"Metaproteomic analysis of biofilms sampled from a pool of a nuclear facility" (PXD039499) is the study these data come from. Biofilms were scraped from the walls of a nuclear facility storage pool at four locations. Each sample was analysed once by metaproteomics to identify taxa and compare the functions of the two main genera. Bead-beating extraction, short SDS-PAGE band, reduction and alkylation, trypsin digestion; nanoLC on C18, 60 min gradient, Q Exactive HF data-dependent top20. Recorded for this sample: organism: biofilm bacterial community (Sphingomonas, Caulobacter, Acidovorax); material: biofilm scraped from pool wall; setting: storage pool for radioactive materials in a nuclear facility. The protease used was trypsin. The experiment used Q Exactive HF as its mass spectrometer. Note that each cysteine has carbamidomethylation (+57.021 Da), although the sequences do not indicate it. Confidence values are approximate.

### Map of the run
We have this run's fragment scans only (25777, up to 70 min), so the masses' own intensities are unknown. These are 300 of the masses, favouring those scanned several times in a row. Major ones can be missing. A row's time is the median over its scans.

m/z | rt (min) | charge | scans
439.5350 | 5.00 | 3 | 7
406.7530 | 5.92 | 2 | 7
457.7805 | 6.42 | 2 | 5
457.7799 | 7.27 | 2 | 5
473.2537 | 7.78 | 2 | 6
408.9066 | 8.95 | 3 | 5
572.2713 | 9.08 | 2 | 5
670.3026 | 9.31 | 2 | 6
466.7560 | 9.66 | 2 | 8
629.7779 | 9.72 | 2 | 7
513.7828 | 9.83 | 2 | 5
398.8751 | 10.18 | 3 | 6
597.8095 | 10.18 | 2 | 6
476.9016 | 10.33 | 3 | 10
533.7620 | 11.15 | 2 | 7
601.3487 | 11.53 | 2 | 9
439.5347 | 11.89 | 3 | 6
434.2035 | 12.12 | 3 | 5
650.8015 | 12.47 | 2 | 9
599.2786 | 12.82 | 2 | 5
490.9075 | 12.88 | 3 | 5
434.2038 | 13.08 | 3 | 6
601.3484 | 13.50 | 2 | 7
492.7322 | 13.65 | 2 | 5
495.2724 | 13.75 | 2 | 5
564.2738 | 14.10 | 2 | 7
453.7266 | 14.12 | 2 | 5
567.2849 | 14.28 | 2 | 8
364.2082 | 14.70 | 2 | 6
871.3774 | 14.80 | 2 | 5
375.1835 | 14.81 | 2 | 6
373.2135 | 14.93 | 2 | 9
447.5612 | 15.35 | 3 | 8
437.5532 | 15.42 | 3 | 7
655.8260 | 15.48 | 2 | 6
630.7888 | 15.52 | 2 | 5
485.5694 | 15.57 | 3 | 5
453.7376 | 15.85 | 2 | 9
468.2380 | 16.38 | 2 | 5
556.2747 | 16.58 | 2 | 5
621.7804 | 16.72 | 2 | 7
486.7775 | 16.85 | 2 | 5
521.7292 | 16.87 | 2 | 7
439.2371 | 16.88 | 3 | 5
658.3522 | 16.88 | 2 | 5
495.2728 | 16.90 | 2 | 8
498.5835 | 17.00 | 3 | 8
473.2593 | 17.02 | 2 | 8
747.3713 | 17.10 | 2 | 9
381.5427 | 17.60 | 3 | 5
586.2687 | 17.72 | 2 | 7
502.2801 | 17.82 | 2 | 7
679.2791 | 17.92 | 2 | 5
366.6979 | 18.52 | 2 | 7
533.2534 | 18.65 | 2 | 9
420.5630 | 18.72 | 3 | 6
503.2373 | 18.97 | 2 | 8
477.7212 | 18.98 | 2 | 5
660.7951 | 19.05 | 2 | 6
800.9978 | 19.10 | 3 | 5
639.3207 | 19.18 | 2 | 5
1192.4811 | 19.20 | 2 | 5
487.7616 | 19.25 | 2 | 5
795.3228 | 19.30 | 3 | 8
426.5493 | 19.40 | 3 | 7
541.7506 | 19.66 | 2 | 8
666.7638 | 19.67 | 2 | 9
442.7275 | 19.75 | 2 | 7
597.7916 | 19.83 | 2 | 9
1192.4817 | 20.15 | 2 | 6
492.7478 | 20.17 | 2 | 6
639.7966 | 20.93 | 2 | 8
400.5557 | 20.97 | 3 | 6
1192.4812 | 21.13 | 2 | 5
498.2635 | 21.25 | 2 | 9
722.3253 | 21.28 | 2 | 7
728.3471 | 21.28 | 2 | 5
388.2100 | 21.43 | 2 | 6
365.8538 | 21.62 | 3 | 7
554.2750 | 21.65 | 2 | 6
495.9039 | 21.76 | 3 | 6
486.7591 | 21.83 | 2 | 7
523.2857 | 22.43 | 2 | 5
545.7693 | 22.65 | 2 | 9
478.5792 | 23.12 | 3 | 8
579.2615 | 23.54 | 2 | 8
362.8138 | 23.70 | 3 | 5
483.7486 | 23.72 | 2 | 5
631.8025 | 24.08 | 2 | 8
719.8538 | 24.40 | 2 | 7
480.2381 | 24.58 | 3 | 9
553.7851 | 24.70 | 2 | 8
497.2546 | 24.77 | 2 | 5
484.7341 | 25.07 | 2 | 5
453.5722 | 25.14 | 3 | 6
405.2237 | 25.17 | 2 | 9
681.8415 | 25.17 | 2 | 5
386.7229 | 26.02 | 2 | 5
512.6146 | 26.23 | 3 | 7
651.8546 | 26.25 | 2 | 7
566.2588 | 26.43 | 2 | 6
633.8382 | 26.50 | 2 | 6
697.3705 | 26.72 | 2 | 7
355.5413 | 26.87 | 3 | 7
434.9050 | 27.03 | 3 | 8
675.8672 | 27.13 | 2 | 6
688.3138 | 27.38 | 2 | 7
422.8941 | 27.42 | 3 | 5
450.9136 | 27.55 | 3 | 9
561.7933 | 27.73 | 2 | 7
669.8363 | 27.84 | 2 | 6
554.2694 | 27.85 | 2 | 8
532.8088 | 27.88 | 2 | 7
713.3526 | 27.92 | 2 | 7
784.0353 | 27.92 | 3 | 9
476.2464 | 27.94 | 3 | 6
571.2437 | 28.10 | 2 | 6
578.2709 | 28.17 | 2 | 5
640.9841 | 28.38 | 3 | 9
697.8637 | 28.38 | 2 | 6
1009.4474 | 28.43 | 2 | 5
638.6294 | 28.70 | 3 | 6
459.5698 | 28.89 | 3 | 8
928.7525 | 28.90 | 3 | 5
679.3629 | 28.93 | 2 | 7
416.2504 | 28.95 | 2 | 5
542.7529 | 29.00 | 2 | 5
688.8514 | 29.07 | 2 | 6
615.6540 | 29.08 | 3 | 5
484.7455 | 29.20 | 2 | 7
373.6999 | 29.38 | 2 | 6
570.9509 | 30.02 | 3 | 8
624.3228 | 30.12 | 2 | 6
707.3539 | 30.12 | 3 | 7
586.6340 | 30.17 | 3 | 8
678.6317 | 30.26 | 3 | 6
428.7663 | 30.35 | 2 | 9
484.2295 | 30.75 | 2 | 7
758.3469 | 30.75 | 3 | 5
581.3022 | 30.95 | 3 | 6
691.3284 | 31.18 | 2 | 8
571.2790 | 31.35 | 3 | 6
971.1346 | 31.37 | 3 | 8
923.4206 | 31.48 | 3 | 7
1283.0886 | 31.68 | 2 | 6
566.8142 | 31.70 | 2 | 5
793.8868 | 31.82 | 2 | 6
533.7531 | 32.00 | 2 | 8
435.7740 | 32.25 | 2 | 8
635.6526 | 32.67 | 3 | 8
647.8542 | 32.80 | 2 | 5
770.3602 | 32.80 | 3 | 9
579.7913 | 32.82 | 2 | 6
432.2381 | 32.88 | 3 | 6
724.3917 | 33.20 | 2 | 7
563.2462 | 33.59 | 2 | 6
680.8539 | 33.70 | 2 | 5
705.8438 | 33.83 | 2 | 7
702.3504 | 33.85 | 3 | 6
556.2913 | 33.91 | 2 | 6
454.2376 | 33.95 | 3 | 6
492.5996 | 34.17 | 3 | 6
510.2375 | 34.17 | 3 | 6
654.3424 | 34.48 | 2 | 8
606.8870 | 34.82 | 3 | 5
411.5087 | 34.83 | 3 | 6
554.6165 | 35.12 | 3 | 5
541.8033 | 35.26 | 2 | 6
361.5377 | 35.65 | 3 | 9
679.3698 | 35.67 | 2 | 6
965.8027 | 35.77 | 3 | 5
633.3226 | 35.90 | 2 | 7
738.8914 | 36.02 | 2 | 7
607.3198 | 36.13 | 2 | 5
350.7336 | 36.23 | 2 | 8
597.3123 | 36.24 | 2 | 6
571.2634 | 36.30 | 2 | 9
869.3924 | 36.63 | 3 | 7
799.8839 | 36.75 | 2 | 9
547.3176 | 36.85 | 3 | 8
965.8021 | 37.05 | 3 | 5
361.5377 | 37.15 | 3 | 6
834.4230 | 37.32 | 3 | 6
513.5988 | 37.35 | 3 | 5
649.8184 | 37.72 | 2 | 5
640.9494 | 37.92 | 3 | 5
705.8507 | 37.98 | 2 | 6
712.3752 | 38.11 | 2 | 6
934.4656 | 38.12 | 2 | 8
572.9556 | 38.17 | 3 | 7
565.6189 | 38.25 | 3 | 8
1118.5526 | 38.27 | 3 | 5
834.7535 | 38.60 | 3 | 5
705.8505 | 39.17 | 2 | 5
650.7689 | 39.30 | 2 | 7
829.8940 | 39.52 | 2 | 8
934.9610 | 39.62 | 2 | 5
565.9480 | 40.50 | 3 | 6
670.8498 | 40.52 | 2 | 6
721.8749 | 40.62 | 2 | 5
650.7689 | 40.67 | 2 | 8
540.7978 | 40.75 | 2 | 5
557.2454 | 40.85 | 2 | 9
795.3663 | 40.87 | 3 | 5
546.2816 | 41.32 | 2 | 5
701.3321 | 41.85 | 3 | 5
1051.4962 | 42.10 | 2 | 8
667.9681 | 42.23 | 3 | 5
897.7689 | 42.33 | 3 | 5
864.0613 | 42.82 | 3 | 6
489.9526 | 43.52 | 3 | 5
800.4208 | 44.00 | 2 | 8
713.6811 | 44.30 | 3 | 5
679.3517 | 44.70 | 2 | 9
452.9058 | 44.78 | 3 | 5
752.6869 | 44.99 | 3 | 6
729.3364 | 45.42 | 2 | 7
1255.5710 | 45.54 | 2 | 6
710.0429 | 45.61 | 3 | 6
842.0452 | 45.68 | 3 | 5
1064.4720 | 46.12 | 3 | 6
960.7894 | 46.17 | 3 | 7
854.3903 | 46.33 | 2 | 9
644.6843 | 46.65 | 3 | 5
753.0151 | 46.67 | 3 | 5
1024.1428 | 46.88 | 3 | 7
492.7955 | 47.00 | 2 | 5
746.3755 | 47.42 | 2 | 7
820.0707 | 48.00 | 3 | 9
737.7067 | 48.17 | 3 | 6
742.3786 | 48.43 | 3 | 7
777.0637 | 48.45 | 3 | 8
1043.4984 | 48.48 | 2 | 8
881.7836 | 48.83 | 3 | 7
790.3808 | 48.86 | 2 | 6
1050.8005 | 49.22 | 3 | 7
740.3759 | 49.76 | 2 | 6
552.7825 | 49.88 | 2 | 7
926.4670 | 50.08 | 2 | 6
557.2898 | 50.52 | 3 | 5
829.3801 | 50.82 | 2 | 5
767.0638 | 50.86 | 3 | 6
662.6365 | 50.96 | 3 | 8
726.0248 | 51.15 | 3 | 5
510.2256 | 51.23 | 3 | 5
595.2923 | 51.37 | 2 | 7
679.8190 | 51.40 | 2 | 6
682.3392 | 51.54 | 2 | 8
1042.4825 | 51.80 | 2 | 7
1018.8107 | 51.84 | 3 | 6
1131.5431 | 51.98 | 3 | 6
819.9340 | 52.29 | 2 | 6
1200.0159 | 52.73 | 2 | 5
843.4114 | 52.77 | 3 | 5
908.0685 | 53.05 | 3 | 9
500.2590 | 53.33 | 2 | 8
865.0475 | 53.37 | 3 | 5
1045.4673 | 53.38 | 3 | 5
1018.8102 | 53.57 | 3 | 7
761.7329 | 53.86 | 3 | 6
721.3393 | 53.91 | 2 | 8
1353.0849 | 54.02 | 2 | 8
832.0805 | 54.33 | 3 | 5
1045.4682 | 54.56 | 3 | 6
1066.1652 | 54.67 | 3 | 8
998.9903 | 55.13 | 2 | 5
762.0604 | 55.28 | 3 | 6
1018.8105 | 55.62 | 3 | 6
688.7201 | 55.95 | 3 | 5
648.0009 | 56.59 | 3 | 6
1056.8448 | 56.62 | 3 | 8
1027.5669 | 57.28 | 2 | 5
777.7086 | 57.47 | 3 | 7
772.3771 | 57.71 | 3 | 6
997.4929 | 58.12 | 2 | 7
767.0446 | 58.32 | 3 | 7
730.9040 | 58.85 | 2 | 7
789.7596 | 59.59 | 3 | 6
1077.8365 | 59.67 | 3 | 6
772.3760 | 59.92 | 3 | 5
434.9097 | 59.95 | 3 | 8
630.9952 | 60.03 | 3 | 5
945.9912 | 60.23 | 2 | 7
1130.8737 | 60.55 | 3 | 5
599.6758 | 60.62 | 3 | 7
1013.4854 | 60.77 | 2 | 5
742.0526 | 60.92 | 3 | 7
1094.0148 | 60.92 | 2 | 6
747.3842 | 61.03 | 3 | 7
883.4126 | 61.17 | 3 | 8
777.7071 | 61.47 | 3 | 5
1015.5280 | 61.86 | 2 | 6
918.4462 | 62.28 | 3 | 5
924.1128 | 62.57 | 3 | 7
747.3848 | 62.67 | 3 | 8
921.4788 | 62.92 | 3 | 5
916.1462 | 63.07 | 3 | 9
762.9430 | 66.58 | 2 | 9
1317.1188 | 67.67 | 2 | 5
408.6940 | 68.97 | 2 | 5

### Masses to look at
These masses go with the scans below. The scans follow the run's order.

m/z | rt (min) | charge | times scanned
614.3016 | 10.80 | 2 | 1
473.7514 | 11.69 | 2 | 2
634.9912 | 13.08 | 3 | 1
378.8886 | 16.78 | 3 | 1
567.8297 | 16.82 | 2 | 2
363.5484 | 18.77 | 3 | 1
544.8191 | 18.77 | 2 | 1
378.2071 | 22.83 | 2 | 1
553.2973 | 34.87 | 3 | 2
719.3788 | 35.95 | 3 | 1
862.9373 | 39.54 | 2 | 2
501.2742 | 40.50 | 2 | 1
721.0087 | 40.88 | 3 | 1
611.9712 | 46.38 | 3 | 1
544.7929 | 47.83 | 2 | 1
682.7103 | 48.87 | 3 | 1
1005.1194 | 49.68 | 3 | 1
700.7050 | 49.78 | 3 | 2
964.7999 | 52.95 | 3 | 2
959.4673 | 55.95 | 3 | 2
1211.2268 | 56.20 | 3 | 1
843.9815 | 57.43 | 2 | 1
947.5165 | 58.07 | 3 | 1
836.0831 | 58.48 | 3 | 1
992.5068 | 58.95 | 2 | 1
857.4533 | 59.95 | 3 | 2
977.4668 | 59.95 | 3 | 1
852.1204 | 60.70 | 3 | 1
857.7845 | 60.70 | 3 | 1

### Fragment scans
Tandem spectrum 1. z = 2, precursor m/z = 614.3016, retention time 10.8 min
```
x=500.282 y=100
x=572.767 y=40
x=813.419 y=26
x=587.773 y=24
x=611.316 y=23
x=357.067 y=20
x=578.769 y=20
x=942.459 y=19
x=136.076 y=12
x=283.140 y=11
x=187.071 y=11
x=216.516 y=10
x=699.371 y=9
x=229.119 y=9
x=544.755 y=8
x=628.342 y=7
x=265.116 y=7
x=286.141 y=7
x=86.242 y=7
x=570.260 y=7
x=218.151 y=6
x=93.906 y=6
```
Possible sequences:
* ADVENAQPGQAK (prob. 99%)
Annotated peaks:
- 187.071: b2
- 218.151: y2
- 229.119: int VE
- 283.140: int QPG
- 286.141: b3
- 500.282: y5
- 570.260: y11-17^2
- 611.316: y6-17
- 628.342: y6
- 699.371: y7
- 813.419: y8
- 942.459: y9

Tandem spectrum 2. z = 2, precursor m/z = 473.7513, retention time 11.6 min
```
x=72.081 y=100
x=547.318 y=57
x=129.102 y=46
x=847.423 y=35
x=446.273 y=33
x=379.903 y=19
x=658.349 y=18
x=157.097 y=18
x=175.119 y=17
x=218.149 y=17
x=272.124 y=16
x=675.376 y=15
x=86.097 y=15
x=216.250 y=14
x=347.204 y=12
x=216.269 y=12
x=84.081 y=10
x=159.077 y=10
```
Possible sequences:
* VGDQTVTAR (prob. 99%)
Annotated peaks:
- 72.081: imm. V
- 129.102: a2
- 157.097: b2
- 175.119: y1
- 272.124: b3
- 347.204: y3
- 446.273: y4
- 547.318: y5
- 658.349: y6-17
- 675.376: y6
- 847.423: y8

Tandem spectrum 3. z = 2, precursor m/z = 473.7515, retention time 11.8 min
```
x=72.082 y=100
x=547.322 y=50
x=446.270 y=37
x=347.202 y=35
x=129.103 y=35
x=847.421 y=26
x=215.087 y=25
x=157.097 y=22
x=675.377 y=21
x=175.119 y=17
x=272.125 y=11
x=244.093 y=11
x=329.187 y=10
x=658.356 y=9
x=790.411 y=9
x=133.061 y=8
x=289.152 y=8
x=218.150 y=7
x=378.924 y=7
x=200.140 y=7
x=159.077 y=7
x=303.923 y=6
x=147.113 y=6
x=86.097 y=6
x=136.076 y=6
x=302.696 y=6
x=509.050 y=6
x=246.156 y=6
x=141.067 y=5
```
The same precursor as scan 2 and at about the same time. Recurring here: that scan's b2, b3, y1, y3, y4, y5, y6 and y8.
Possible sequences:
* VGDQTVTAR (prob. 99%)
Annotated peaks:
- 72.082: imm. V
- 129.103: a2
- 157.097: b2
- 175.119: y1
- 244.093: int DQ
- 246.156: y2
- 272.125: b3
- 329.187: y3-18
- 347.202: y3
- 446.270: y4
- 547.322: y5
- 658.356: y6-17
- 675.377: y6
- 790.411: y7
- 847.421: y8

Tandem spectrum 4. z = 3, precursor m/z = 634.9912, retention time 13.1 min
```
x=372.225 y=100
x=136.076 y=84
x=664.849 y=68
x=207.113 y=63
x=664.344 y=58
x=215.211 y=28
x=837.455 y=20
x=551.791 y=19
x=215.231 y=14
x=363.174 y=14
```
Possible sequences:
* YAQNVGPAHQGAVTHPGAK (prob. 60%)
Annotated peaks:
- 136.076: imm. Y
- 207.113: a2
- 363.174: int GPAH
- 372.225: y4
- 551.791: y11^2
- 664.344: y14^2
- 664.849: y14^2+i
- 837.455: y9

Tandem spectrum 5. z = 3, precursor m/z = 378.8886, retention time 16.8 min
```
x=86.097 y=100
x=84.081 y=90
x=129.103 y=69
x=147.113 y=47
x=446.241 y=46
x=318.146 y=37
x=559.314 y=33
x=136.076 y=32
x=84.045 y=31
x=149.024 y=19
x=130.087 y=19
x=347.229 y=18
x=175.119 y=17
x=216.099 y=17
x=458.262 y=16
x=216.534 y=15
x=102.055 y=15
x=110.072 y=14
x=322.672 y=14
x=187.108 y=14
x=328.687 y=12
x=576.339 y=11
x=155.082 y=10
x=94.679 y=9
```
Possible sequences:
* KPGYLTQTVK (prob. 90%)
Annotated peaks:
- 84.045: imm. Q-17
- 84.081: imm. K-17
- 86.097: imm. L/I
- 129.103: y1-18
- 130.087: y1-17
- 136.076: imm. Y
- 147.113: y1
- 155.082: int PG
- 318.146: int PGY
- 347.229: y3
- 446.241: b4
- 458.262: y4-17
- 576.339: y5

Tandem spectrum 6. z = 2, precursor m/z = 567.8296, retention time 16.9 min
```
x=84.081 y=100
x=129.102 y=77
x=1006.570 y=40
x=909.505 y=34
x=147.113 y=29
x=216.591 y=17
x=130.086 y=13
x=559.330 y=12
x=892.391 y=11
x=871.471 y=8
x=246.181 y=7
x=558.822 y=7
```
Possible sequences:
* KPGYLTQTVK (prob. 99%)
Annotated peaks:
- 84.081: imm. K-17
- 129.102: y1-18
- 130.086: y1-17
- 147.113: y1
- 246.181: y2
- 558.822: p-18^2
- 559.330: b5
- 871.471: b8-18
- 909.505: y8
- 1006.570: y9

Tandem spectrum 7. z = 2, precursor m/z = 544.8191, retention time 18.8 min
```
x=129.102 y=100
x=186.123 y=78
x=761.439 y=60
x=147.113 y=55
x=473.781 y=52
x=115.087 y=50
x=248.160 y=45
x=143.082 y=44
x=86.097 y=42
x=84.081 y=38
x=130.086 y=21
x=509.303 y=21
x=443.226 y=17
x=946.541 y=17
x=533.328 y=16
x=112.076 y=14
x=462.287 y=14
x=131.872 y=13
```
Possible sequences:
* AAGKDLATLTK (prob. 99%)
Annotated peaks:
- 84.081: imm. K-17
- 86.097: imm. L/I
- 115.087: a2
- 129.102: y1-18
- 130.086: y1-17
- 143.082: b2
- 147.113: y1
- 186.123: int GK
- 248.160: y2
- 443.226: b5
- 462.287: y4
- 473.781: y9^2
- 509.303: y10^2
- 533.328: y5
- 761.439: y7

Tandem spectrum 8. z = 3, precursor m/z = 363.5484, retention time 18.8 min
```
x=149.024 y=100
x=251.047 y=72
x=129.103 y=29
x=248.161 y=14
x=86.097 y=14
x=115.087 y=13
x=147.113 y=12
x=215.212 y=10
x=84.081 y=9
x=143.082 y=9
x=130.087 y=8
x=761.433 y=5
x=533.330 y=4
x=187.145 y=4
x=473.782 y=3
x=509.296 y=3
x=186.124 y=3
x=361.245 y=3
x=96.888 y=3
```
Same neutral mass as scan 7, in a different charge state and at about the same time. The peaks in common include scan 7's b2, y1, y2, y5, y7, y9^2 and y10^2.
Possible sequences:
* AAGKDLATLTK (prob. 99%)
Annotated peaks:
- 84.081: imm. K-17
- 86.097: imm. L/I
- 115.087: a2
- 129.103: y1-18
- 130.087: y1-17
- 143.082: b2
- 147.113: y1
- 248.161: y2
- 361.245: y3
- 473.782: y9^2
- 509.296: y10^2
- 533.330: y5
- 761.433: y7

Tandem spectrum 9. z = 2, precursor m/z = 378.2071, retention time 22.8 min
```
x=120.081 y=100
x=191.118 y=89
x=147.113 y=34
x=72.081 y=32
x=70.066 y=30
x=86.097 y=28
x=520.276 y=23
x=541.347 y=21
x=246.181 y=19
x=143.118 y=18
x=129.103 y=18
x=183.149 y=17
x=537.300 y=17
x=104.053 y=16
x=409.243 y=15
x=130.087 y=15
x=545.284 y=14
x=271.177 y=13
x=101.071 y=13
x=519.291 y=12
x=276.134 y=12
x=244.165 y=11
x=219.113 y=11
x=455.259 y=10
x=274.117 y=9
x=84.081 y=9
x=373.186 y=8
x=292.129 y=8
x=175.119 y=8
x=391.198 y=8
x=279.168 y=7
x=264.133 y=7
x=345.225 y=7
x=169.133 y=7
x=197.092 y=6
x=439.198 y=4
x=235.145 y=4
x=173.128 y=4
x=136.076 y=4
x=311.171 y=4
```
Possible sequences: no peptide assigned

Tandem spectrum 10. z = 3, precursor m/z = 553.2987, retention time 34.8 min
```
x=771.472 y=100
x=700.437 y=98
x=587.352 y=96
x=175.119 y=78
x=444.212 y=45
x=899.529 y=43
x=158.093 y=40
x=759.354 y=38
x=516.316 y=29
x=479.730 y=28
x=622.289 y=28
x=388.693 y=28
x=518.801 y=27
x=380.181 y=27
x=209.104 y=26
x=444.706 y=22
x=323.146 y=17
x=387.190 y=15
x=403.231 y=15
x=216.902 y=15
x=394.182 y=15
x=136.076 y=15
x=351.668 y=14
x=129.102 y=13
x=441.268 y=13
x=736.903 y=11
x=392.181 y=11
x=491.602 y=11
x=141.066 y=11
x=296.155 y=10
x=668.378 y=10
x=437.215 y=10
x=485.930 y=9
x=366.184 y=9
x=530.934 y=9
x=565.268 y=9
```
Possible sequences:
* NAHAVEHQALALIDR (prob. 99%)
Annotated peaks:
- 158.093: a2
- 175.119: y1
- 209.104: int AH
- 323.146: b3
- 380.181: b7^2
- 394.182: b4
- 403.231: y3
- 437.215: int HAVE
- 441.268: y8-18^2
- 444.212: b8^2
- 479.730: b9^2
- 491.602: y13^3
- 516.316: y4
- 518.801: y9^2
- 587.352: y5
- 622.289: b6
- 668.378: y12^2
- 700.437: y6
- 736.903: y13^2
- 759.354: b7
- 771.472: y7
- 899.529: y8

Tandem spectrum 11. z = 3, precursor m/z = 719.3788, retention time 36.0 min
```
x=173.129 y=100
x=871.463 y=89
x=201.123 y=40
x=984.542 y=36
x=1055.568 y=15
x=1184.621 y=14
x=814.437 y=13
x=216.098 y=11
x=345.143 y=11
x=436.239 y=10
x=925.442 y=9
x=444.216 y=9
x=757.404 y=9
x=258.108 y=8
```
Possible sequences:
* TVTNEVVTQEALGGAVTHTTK (prob. 90%)
Annotated peaks:
- 173.129: a2
- 201.123: b2
- 216.098: int TN
- 258.108: int QE
- 436.239: y9^2
- 757.404: y7
- 814.437: y8
- 871.463: y9
- 984.542: y10
- 1055.568: y11
- 1184.621: y12

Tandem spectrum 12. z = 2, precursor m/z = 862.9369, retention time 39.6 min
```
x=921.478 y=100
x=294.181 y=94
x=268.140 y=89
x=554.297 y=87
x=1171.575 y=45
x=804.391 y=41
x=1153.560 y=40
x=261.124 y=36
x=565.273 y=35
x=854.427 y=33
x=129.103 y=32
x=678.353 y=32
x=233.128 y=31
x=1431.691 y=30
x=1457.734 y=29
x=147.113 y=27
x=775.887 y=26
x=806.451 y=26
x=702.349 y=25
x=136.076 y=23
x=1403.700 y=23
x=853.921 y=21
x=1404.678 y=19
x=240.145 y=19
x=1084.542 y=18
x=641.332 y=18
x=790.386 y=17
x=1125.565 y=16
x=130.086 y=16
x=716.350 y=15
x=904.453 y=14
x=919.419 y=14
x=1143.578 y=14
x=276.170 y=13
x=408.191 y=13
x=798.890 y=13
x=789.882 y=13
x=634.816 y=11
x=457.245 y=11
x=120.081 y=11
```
Possible sequences:
* [Gln->pyro-Glu]-QRPAEIKDYSPYFK (prob. 99%)
Annotated peaks:
- 120.081: imm. F
- 129.103: y1-18
- 130.086: y1-17
- 136.076: imm. Y
- 147.113: y1
- 233.128: int PY-28
- 240.145: a2
- 261.124: int PY
- 268.140: b2
- 276.170: y2-18
- 294.181: y2
- 408.191: int PYF
- 457.245: y3
- 554.297: y4
- 565.273: b5
- 634.816: b11^2
- 641.332: y5
- 678.353: b6
- 716.350: b12^2
- 789.882: b13^2
- 790.386: b13^2+i
- 804.391: y6
- 806.451: b7
- 854.427: p-17^2
- 904.453: b8-17
- 919.419: y7
- 921.478: b8
- 1084.542: b9
- 1143.578: y9-17
- 1153.560: b10-18
- 1171.575: b10
- 1403.700: a12
- 1431.691: b12
- 1457.734: y12

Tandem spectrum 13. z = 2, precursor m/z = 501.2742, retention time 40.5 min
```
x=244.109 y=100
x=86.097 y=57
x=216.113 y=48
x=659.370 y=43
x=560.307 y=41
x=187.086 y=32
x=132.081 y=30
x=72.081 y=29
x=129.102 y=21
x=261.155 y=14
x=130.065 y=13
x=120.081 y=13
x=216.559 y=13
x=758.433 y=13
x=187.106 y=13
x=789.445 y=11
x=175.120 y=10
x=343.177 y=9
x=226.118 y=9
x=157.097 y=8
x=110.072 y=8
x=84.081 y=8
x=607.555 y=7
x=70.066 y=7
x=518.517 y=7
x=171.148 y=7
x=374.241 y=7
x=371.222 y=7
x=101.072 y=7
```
Possible sequences:
* GWVVGELNK (prob. 99%)
Annotated peaks:
- 72.081: imm. V
- 84.081: imm. K-17
- 86.097: imm. L/I
- 129.102: y1-18
- 157.097: int VG
- 216.113: a2
- 244.109: b2
- 261.155: y2
- 343.177: b3
- 374.241: y3
- 560.307: y5
- 659.370: y6
- 758.433: y7

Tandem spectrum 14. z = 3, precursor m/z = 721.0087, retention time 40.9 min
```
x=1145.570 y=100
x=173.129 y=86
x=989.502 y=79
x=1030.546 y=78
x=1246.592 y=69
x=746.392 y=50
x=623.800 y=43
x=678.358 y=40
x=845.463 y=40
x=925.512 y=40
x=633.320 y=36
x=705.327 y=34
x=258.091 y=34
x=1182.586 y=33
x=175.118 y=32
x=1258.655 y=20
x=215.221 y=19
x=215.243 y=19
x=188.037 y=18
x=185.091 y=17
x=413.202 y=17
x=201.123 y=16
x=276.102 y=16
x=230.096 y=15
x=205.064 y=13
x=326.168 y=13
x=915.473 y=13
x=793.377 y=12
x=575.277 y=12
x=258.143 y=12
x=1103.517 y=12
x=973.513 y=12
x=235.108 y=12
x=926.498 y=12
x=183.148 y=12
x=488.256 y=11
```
Possible sequences:
* SIGM[Oxidation]AYIYPCPVDVM[Oxidation]KER (prob. 99%)
Annotated peaks:
- 173.129: a2
- 175.118: y1
- 201.123: b2
- 258.143: b3
- 276.102: int GM[Oxidation]A
- 575.277: y9^2
- 623.800: y10^2
- 678.358: y5
- 705.327: y11^2
- 793.377: y6
- 925.512: y8-64
- 989.502: y8
- 1182.586: y10-64
- 1246.592: y10
Another precursor seems to contribute: SPIDGQVICQVAR (2+), giving b2 185.091, b4 413.202, y6 746.392, y7 845.463, y9 1030.546, y10 1145.570, y11 1258.655

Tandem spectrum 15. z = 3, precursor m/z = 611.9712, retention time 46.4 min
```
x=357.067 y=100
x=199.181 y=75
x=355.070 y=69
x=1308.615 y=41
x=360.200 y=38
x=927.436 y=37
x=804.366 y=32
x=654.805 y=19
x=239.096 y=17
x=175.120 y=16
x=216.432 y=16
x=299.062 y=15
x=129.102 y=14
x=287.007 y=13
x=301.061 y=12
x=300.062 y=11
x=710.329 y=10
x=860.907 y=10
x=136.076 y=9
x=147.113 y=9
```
Possible sequences:
* LIGNQPFHGFTFDGQR (prob. 90%)
Annotated peaks:
- 175.120: y1
- 199.181: a2
- 360.200: y3
- 654.805: y11^2
- 710.329: y12-17^2
- 804.366: y14^2
- 860.907: y15^2
- 927.436: y8
- 1308.615: y11

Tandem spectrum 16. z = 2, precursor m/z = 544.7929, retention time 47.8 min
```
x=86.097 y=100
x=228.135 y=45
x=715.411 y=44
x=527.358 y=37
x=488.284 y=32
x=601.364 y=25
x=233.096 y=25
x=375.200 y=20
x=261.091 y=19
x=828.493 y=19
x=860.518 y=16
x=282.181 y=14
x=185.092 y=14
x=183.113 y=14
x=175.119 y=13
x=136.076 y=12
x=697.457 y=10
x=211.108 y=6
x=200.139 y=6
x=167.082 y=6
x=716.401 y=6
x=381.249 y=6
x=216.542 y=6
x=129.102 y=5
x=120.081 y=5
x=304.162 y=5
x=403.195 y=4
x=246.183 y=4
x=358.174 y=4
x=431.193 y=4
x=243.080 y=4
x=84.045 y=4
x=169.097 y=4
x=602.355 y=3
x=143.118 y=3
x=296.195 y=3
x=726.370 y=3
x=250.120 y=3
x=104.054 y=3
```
Possible sequences:
* EMINILAER (prob. 99%)
Annotated peaks:
- 84.045: imm. E-18
- 86.097: imm. L/I
- 104.054: imm. M
- 175.119: y1
- 200.139: int IN-28
- 228.135: int IN
- 233.096: a2
- 243.080: b2-18
- 261.091: b2
- 304.162: y2
- 358.174: y3-17
- 375.200: y3
- 488.284: y4
- 601.364: y5
- 715.411: y6
- 828.493: y7

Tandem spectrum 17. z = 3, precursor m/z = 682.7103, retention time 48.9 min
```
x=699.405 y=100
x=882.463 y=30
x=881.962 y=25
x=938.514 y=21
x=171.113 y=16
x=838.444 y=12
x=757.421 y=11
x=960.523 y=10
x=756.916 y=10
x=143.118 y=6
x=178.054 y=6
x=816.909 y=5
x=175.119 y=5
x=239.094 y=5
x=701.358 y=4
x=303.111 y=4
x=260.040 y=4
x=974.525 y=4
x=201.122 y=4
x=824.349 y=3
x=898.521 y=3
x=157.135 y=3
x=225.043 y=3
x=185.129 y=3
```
Possible sequences:
* VALSYDPALRPGGFAAATIR (prob. 90%)
Annotated peaks:
- 143.118: a2
- 157.135: int AL-28
- 171.113: b2
- 175.119: y1
- 185.129: int AL
- 201.122: int LS
- 699.405: y14^2
- 756.916: y15^2
- 757.421: y15^2+i
- 838.444: y16^2
- 881.962: y17^2
- 882.463: y17^2+i
- 938.514: y18^2
- 960.523: y10

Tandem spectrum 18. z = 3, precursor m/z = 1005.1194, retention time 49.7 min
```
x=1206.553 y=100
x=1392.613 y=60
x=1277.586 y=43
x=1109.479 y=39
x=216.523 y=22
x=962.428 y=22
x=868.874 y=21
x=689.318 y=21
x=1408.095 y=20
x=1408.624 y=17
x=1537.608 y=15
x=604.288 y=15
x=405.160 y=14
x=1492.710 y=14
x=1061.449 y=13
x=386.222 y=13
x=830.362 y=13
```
Possible sequences:
* AKWETYFDHENTVDAPFCLNANENK (prob. 90%)
Annotated peaks:
- 386.222: b3
- 689.318: y6
- 868.874: b14^2
- 962.428: y8
- 1109.479: y19-17^2
- 1206.553: y10
- 1277.586: y11
- 1392.613: y12

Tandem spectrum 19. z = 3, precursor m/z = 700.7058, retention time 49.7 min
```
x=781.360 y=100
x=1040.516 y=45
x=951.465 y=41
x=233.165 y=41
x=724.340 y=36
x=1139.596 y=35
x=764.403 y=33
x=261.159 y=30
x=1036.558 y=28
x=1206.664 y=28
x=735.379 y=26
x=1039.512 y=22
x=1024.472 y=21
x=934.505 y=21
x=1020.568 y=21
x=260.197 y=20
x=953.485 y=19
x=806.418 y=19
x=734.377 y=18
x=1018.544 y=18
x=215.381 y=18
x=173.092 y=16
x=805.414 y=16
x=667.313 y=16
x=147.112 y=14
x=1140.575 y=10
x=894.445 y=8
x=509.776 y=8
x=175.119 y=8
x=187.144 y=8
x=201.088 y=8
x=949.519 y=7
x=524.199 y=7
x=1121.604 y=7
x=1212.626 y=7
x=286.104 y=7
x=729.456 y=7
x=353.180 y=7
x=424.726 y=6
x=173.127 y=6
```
Possible sequences:
* LGPPRPSPFSIGLGGGSFSGGR (prob. 90%)
Annotated peaks:
- 175.119: y1
- 261.159: b5^2
- 509.776: b10-18^2
- 667.313: y7
- 724.340: y8
- 781.360: y9
- 894.445: y10
- 949.519: b9
- 951.465: y11
- 1018.544: b10-18
- 1036.558: b10
- 1206.664: b12

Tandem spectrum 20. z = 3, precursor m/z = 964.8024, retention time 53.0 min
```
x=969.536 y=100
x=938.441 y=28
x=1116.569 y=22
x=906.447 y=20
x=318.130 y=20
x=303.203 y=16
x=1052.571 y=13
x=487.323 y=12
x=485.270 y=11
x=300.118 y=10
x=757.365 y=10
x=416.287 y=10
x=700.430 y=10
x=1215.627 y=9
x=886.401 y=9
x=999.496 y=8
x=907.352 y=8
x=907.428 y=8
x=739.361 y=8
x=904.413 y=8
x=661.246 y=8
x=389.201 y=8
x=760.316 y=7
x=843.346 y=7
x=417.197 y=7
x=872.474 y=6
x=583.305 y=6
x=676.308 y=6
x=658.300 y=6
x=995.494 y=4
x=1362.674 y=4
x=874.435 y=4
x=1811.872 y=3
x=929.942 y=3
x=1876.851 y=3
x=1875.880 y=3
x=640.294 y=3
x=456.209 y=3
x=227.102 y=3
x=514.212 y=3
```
Possible sequences:
* TTDVTGTVELPEGTEM[Oxidation]VM[Oxidation]PGDNVALGVK (prob. 99%)
Annotated peaks:
- 227.102: int PE
- 300.118: b3-18
- 303.203: y3
- 318.130: b3
- 389.201: a4
- 416.287: y4
- 417.197: b4
- 485.270: y10^2
- 487.323: y5
- 514.212: int PEGTE
- 658.300: b7-18
- 661.246: int PEGTEM[Oxidation]
- 676.308: b7
- 700.430: y7
- 757.365: b8-18
- 872.474: y9
- 886.401: b9-18
- 904.413: b9
- 906.447: y18-64^2
- 929.942: y18-17^2
- 938.441: y18^2
- 969.536: y10
- 999.496: b10-18
- 1052.571: y11-64
- 1116.569: y11
- 1215.627: y12
- 1362.674: y13
- 1811.872: y18-64
- 1875.880: y18

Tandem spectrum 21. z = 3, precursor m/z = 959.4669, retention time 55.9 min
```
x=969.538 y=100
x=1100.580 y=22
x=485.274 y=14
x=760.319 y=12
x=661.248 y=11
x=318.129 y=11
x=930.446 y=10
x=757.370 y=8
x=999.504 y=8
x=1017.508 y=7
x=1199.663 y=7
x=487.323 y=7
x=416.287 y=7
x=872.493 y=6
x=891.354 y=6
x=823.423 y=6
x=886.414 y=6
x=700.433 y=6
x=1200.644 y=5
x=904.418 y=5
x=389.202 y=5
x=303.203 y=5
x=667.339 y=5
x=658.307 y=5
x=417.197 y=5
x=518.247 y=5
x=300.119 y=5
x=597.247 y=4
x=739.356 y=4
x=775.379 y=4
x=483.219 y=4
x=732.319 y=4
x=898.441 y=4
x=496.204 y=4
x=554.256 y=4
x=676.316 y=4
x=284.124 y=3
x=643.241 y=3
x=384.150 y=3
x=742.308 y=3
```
Relative to scan 20, this peptide measures about 16.01 Da lighter. Recurring here: scan 20's b9, y3, y4, y5, y7, y9, y10 and y10^2. Shifted by that mass, divided by the ion's charge: that scan's y11 to 1100.580, y18^2 to 930.446.
Possible sequences:
* TTDVTGTVELPEGTEM[Oxidation]VMPGDNVALGVK (prob. 99%)
Annotated peaks:
- 284.124: int PEG
- 300.119: b3-18
- 303.203: y3
- 318.129: b3
- 384.150: int PGDN
- 389.202: a4
- 416.287: y4
- 417.197: b4
- 483.219: int PGDNV
- 485.274: y10^2
- 487.323: y5
- 518.247: b5
- 554.256: int PGDNVA
- 658.307: b7-18
- 661.248: int PEGTEM[Oxidation]
- 676.316: b7
- 700.433: y7
- 757.370: b8-18
- 775.379: b8
- 872.493: y9
- 886.414: b9-18
- 904.418: b9
- 930.446: y18^2
- 969.538: y10
- 999.504: b10-18
- 1017.508: b10
- 1100.580: y11

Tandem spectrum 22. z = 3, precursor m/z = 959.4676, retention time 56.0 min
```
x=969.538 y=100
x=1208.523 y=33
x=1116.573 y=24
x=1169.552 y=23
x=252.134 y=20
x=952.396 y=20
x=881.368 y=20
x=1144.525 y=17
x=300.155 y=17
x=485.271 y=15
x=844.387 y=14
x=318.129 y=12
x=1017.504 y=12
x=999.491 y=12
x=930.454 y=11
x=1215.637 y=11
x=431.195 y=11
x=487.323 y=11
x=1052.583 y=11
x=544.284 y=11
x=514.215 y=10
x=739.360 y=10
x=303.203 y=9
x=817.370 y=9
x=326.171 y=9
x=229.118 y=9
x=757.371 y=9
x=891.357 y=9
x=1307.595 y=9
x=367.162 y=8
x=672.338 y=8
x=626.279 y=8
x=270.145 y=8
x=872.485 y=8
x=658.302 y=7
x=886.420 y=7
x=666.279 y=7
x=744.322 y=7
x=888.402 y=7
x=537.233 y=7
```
Same precursor as scan 21 and at about the same time. A modification may sit on another residue here, which would move the fragments between the two sites. Shared peaks include scan 21's b3, b10, y3, y5, y9, y10, y10^2 and y18^2.
Possible sequences:
* TTDVTGTVELPEGTEMVM[Oxidation]PGDNVALGVK (prob. 90%)
Annotated peaks:
- 229.118: int VE
- 303.203: y3
- 318.129: b3
- 485.271: y10^2
- 487.323: y5
- 514.215: int PEGTE
- 658.302: b7-18
- 757.371: b8-18
- 872.485: y9
- 886.420: b9-18
- 930.454: y18^2
- 969.538: y10
- 999.491: b10-18
- 1017.504: b10
- 1116.573: y11
- 1215.637: y12

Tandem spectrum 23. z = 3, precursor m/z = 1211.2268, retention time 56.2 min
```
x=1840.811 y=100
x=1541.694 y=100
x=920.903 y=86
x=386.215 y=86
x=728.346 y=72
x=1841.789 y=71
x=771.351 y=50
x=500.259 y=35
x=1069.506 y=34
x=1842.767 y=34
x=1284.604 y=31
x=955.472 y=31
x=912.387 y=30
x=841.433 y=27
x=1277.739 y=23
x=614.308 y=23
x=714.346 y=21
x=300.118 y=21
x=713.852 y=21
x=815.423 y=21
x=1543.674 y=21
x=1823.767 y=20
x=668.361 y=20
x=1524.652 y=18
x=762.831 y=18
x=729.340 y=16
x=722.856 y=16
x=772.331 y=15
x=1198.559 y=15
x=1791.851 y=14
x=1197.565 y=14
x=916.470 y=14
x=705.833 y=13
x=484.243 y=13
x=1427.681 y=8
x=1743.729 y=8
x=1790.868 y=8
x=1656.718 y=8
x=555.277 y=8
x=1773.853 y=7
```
Possible sequences:
* APSLGELFTANNQTFAQPSDPCSQNNINNNPNR selected as M+1 (prob. 95%)
Annotated peaks:
- 300.118: int PSD
- 386.215: y3
- 484.243: int PSLGE
- 500.259: y4
- 555.277: b6
- 614.308: y5
- 668.361: b7
- 728.346: y6
- 762.831: y13-17^2
- 771.351: y13^2
- 815.423: b8
- 841.433: y7
- 912.387: y16-17^2
- 916.470: b9
- 920.903: y16^2
- 955.472: y8
- 1069.506: y9
- 1197.565: y10
- 1198.559: b12-17
- 1284.604: y11
- 1427.681: b14-17
- 1524.652: y13-17
- 1541.694: y13
- 1656.718: y14
- 1743.729: y15
- 1773.853: b17-17
- 1790.868: b17
- 1823.767: y16-17
- 1840.811: y16

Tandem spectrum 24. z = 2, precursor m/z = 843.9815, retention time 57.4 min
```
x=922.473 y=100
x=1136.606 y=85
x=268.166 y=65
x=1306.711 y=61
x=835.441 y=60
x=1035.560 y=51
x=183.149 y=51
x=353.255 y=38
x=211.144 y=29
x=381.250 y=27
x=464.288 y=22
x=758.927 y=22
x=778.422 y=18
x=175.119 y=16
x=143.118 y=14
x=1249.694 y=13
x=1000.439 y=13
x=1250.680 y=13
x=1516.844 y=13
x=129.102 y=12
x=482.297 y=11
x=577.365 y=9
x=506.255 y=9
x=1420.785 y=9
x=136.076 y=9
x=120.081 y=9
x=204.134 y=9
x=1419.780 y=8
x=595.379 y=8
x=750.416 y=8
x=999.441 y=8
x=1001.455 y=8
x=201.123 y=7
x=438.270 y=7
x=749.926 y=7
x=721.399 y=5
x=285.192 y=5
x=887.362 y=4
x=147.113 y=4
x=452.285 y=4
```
Possible sequences:
* AVPLGLTLSGGFANTIR (prob. 99%)
Annotated peaks:
- 120.081: imm. F
- 143.118: a2
- 175.119: y1
- 183.149: int PL-28
- 201.123: int LS
- 211.144: int PL
- 268.166: b3
- 353.255: a4
- 381.250: b4
- 438.270: b5
- 482.297: int PLGLT
- 595.379: int PLGLTL
- 721.399: y6
- 749.926: y15-18^2
- 750.416: y15-17^2
- 758.927: y15^2
- 778.422: y7
- 835.441: y8
- 922.473: y9
- 1035.560: y10
- 1136.606: y11
- 1249.694: y12
- 1306.711: y13
- 1516.844: y15

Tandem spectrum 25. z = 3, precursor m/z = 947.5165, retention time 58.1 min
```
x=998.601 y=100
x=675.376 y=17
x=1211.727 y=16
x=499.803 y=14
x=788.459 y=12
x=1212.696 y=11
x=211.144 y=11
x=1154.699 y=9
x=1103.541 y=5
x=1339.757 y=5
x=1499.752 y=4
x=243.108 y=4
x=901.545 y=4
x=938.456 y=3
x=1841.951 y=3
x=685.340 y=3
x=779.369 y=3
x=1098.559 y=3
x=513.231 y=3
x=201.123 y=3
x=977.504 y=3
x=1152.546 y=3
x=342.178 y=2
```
Possible sequences:
* ASGTNVATIAHDFTLQGGVPLITLQGTR selected as M+2 (prob. 90%)
Annotated peaks:
- 211.144: int PL
- 243.108: int QGG
- 342.178: int QGGV
- 499.803: y9^2
- 513.231: b6-17
- 675.376: y6
- 788.459: y7
- 901.545: y8
- 998.601: y9
- 1154.699: y11
- 1211.727: y12
- 1339.757: y13
- 1499.752: b15

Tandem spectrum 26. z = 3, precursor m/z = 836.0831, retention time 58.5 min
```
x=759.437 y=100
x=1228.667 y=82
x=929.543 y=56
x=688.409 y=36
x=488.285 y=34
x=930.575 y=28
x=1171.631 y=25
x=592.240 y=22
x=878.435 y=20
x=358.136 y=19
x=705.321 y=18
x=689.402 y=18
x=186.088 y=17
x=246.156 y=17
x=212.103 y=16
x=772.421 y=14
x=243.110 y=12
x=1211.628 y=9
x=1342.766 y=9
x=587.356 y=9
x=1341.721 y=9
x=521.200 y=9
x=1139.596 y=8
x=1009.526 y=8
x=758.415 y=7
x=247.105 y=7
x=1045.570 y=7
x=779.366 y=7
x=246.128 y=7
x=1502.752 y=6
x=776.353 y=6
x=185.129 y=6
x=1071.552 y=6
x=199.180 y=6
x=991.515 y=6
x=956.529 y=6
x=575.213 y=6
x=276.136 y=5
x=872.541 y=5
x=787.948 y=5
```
Possible sequences:
* DGGQYALATQCIGGGQGIATVLERA (prob. 99%)
Annotated peaks:
- 185.129: int AL
- 186.088: int GQ
- 243.110: int GGQ
- 246.156: y2
- 358.136: b4
- 488.285: y4
- 521.200: b5
- 575.213: b6-17
- 587.356: y5
- 592.240: b6
- 688.409: y6
- 705.321: b7
- 759.437: y7
- 776.353: b8
- 929.543: y9
- 1171.631: y12
- 1211.628: y13-17
- 1228.667: y13

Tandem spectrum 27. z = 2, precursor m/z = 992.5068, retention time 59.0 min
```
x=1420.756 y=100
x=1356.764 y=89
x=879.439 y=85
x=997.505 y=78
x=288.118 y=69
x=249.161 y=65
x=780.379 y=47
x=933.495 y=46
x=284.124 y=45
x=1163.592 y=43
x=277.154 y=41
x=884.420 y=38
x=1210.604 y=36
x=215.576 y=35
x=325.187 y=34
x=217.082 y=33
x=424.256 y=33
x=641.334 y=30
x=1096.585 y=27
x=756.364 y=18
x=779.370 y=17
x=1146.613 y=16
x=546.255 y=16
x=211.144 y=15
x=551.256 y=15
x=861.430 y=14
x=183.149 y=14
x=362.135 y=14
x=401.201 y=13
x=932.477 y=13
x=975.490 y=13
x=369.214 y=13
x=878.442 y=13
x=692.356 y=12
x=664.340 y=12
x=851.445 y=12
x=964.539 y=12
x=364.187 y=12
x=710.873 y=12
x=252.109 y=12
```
Possible sequences:
* LYSEAPLNVLQDYAM[Oxidation]LK (prob. 99%)
Annotated peaks:
- 249.161: a2
- 277.154: b2
- 288.118: int SEA
- 325.187: int PLN
- 364.187: b3
- 424.256: int PLNV
- 546.255: b5-18
- 641.334: y5
- 710.873: y12^2
- 756.364: y6
- 884.420: y7
- 997.505: y8
- 1096.585: y9
- 1146.613: y10-64
- 1210.604: y10
- 1356.764: y12-64
- 1420.756: y12

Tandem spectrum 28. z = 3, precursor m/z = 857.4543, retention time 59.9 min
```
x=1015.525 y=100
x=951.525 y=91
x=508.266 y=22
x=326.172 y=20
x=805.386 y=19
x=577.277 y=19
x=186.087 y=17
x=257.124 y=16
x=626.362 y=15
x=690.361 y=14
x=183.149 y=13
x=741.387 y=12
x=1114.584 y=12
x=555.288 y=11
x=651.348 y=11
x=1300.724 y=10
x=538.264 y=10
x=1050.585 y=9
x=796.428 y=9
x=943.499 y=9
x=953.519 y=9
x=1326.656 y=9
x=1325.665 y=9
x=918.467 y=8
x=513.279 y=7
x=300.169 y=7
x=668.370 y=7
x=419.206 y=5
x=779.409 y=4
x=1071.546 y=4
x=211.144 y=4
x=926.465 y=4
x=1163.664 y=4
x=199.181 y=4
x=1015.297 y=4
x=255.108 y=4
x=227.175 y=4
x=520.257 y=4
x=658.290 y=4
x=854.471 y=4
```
Possible sequences:
* NAAGQLLQFGANGTLVPLDLGTPM[Oxidation]R (prob. 99%)
Annotated peaks:
- 183.149: int PL-28
- 186.087: b2
- 199.181: int LL-28
- 211.144: int PL
- 227.175: int LL
- 257.124: b3
- 326.172: int PLD
- 419.206: y3
- 508.266: y9^2
- 513.279: y5-64
- 520.257: y4
- 538.264: b6-17
- 555.288: b6
- 577.277: y5
- 626.362: y6-64
- 651.348: b7-17
- 668.370: b7
- 690.361: y6
- 741.387: y14-18^2
- 779.409: b8-17
- 796.428: b8
- 805.386: y7
- 854.471: y8-64
- 918.467: y8
- 926.465: b9-17
- 943.499: b9
- 951.525: y9-64
- 1015.525: y9
- 1071.546: b11
- 1114.584: y10
- 1325.665: b14-18
- 1326.656: b14-17

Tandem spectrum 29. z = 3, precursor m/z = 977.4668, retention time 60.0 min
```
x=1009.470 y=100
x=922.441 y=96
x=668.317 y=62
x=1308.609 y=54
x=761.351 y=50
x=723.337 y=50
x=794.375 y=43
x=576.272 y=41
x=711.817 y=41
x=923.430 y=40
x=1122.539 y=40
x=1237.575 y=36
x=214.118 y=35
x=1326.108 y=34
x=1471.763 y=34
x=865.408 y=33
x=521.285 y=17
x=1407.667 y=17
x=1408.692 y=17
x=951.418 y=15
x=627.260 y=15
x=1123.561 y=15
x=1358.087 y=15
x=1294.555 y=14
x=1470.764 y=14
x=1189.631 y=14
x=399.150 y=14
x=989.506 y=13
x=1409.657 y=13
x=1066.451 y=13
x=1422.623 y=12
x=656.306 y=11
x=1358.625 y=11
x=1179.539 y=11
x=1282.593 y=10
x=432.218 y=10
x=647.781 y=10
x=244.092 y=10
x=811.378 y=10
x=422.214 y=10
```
Possible sequences:
* NHGIVM[Oxidation]PDADLDQVVADLSGAAFGSAGER selected as M+2 (prob. 99%)
Annotated peaks:
- 244.092: int DQ
- 399.150: int PDAD
- 422.214: b4
- 432.218: y4
- 521.285: b5
- 576.272: y6
- 627.260: int PDADLD
- 647.781: b12^2
- 668.317: b6
- 711.817: b13^2
- 723.337: y7
- 761.351: b14^2
- 794.375: y8
- 865.408: y9
- 922.441: y10
- 923.430: y19-17^2
- 951.418: b9
- 1009.470: y11
- 1066.451: b10
- 1122.539: y12
- 1179.539: b11
- 1237.575: y13
- 1294.555: b12
- 1308.609: y14
- 1358.625: b13-64
- 1407.667: y15
- 1422.623: b13

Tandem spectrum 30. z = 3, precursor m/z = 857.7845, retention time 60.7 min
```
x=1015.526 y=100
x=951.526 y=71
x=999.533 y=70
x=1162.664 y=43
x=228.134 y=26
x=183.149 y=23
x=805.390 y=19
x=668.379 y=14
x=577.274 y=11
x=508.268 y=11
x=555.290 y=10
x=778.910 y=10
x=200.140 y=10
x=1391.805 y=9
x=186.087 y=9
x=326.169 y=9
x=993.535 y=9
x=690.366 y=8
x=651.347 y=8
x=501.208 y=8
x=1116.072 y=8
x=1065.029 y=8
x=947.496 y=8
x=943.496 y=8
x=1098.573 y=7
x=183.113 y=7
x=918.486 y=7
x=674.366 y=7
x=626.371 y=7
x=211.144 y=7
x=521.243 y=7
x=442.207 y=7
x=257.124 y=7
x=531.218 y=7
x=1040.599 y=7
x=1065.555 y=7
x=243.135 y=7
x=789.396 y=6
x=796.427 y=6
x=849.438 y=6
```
Possible sequences:
* NAAGQLLQFGANGTLVPLDLGTPM[Oxidation]R selected as M+1 (prob. 50%)
* NAAGQLLQFGAN[Deamidated]GTLVPLDLGTPM[Oxidation]R (prob. 45%)
Either deamidation, or the instrument picked a heavier isotope.
Annotated peaks under the best match:
- 183.149: int PL-28
- 186.087: b2
- 211.144: int PL
- 257.124: b3
- 326.169: int PLD
- 442.207: b5
- 508.268: y9^2
- 555.290: b6
- 577.274: y5
- 651.347: b7-17
- 668.379: b7
- 690.366: y6
- 796.427: b8
- 805.390: y7
- 918.486: y8
- 943.496: b9
- 951.526: y9-64
- 999.533: y19-18^2
- 1015.526: y9

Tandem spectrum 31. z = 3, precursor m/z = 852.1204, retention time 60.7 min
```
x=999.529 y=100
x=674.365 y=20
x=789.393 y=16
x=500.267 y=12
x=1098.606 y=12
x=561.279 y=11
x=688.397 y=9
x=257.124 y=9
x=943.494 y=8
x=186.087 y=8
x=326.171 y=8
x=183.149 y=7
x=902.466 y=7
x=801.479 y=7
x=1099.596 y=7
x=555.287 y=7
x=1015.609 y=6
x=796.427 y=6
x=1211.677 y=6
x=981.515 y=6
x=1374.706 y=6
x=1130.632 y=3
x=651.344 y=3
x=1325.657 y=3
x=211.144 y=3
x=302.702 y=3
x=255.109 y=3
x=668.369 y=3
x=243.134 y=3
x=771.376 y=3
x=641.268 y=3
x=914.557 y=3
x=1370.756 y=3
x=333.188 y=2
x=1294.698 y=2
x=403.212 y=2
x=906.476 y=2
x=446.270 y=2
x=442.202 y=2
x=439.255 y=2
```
Relative to scan 28, the neutral mass is about 16.00 Da lighter. The peaks in common include scan 28's b2, b3, b6, b7, b8 and b9. Shifted by that mass: scan 28's y3 to 403.212, y5 to 561.279, y6 to 674.365, y7 to 789.393, y8 to 902.466.
Possible sequences:
* NAAGQLLQFGANGTLVPLDLGTPMR (prob. 99%)
Annotated peaks:
- 183.149: int PL-28
- 186.087: b2
- 211.144: int PL
- 257.124: b3
- 326.171: int PLD
- 403.212: y3
- 439.255: int PLDL
- 442.202: b5
- 500.267: y9^2
- 555.287: b6
- 561.279: y5
- 651.344: b7-17
- 668.369: b7
- 674.365: y6
- 771.376: y7-18
- 789.393: y7
- 796.427: b8
- 902.466: y8
- 943.494: b9
- 981.515: y9-18
- 999.529: y9
- 1098.606: y10
- 1211.677: y11
- 1294.698: y12-18
- 1325.657: b14-18

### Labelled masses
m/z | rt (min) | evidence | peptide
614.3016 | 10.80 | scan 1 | ADVENAQPGQAK
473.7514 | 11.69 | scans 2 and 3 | VGDQTVTAR
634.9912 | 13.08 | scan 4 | YAQNVGPAHQGAVTHPGAK (uncertain)
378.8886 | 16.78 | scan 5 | KPGYLTQTVK
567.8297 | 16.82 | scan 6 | KPGYLTQTVK
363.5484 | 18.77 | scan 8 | AAGKDLATLTK
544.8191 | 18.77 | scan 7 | AAGKDLATLTK
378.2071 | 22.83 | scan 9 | unlabelled
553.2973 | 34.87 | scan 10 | NAHAVEHQALALIDR
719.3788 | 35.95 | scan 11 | TVTNEVVTQEALGGAVTHTTK
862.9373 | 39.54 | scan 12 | [Gln->pyro-Glu]-QRPAEIKDYSPYFK
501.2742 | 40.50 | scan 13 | GWVVGELNK
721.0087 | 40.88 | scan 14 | SIGM[Oxidation]AYIYPCPVDVM[Oxidation]KER
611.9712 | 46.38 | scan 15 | LIGNQPFHGFTFDGQR
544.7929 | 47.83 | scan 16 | EMINILAER
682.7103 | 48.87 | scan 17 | VALSYDPALRPGGFAAATIR
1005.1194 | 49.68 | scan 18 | AKWETYFDHENTVDAPFCLNANENK
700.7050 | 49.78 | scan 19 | LGPPRPSPFSIGLGGGSFSGGR
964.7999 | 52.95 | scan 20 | TTDVTGTVELPEGTEM[Oxidation]VM[Oxidation]PGDNVALGVK
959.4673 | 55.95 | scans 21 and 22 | TTDVTGTVELPEGTEM[Oxidation]VMPGDNVALGVK
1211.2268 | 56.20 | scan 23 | APSLGELFTANNQTFAQPSDPCSQNNINNNPNR selected as M+1
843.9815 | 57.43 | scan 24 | AVPLGLTLSGGFANTIR
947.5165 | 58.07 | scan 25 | ASGTNVATIAHDFTLQGGVPLITLQGTR selected as M+2
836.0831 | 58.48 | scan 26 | DGGQYALATQCIGGGQGIATVLERA
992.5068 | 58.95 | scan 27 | LYSEAPLNVLQDYAM[Oxidation]LK
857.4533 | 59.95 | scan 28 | NAAGQLLQFGANGTLVPLDLGTPM[Oxidation]R
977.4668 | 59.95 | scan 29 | NHGIVM[Oxidation]PDADLDQVVADLSGAAFGSAGER selected as M+2
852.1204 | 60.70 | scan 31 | NAAGQLLQFGANGTLVPLDLGTPMR
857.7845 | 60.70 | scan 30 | NAAGQLLQFGANGTLVPLDLGTPM[Oxidation]R selected as M+1 (uncertain)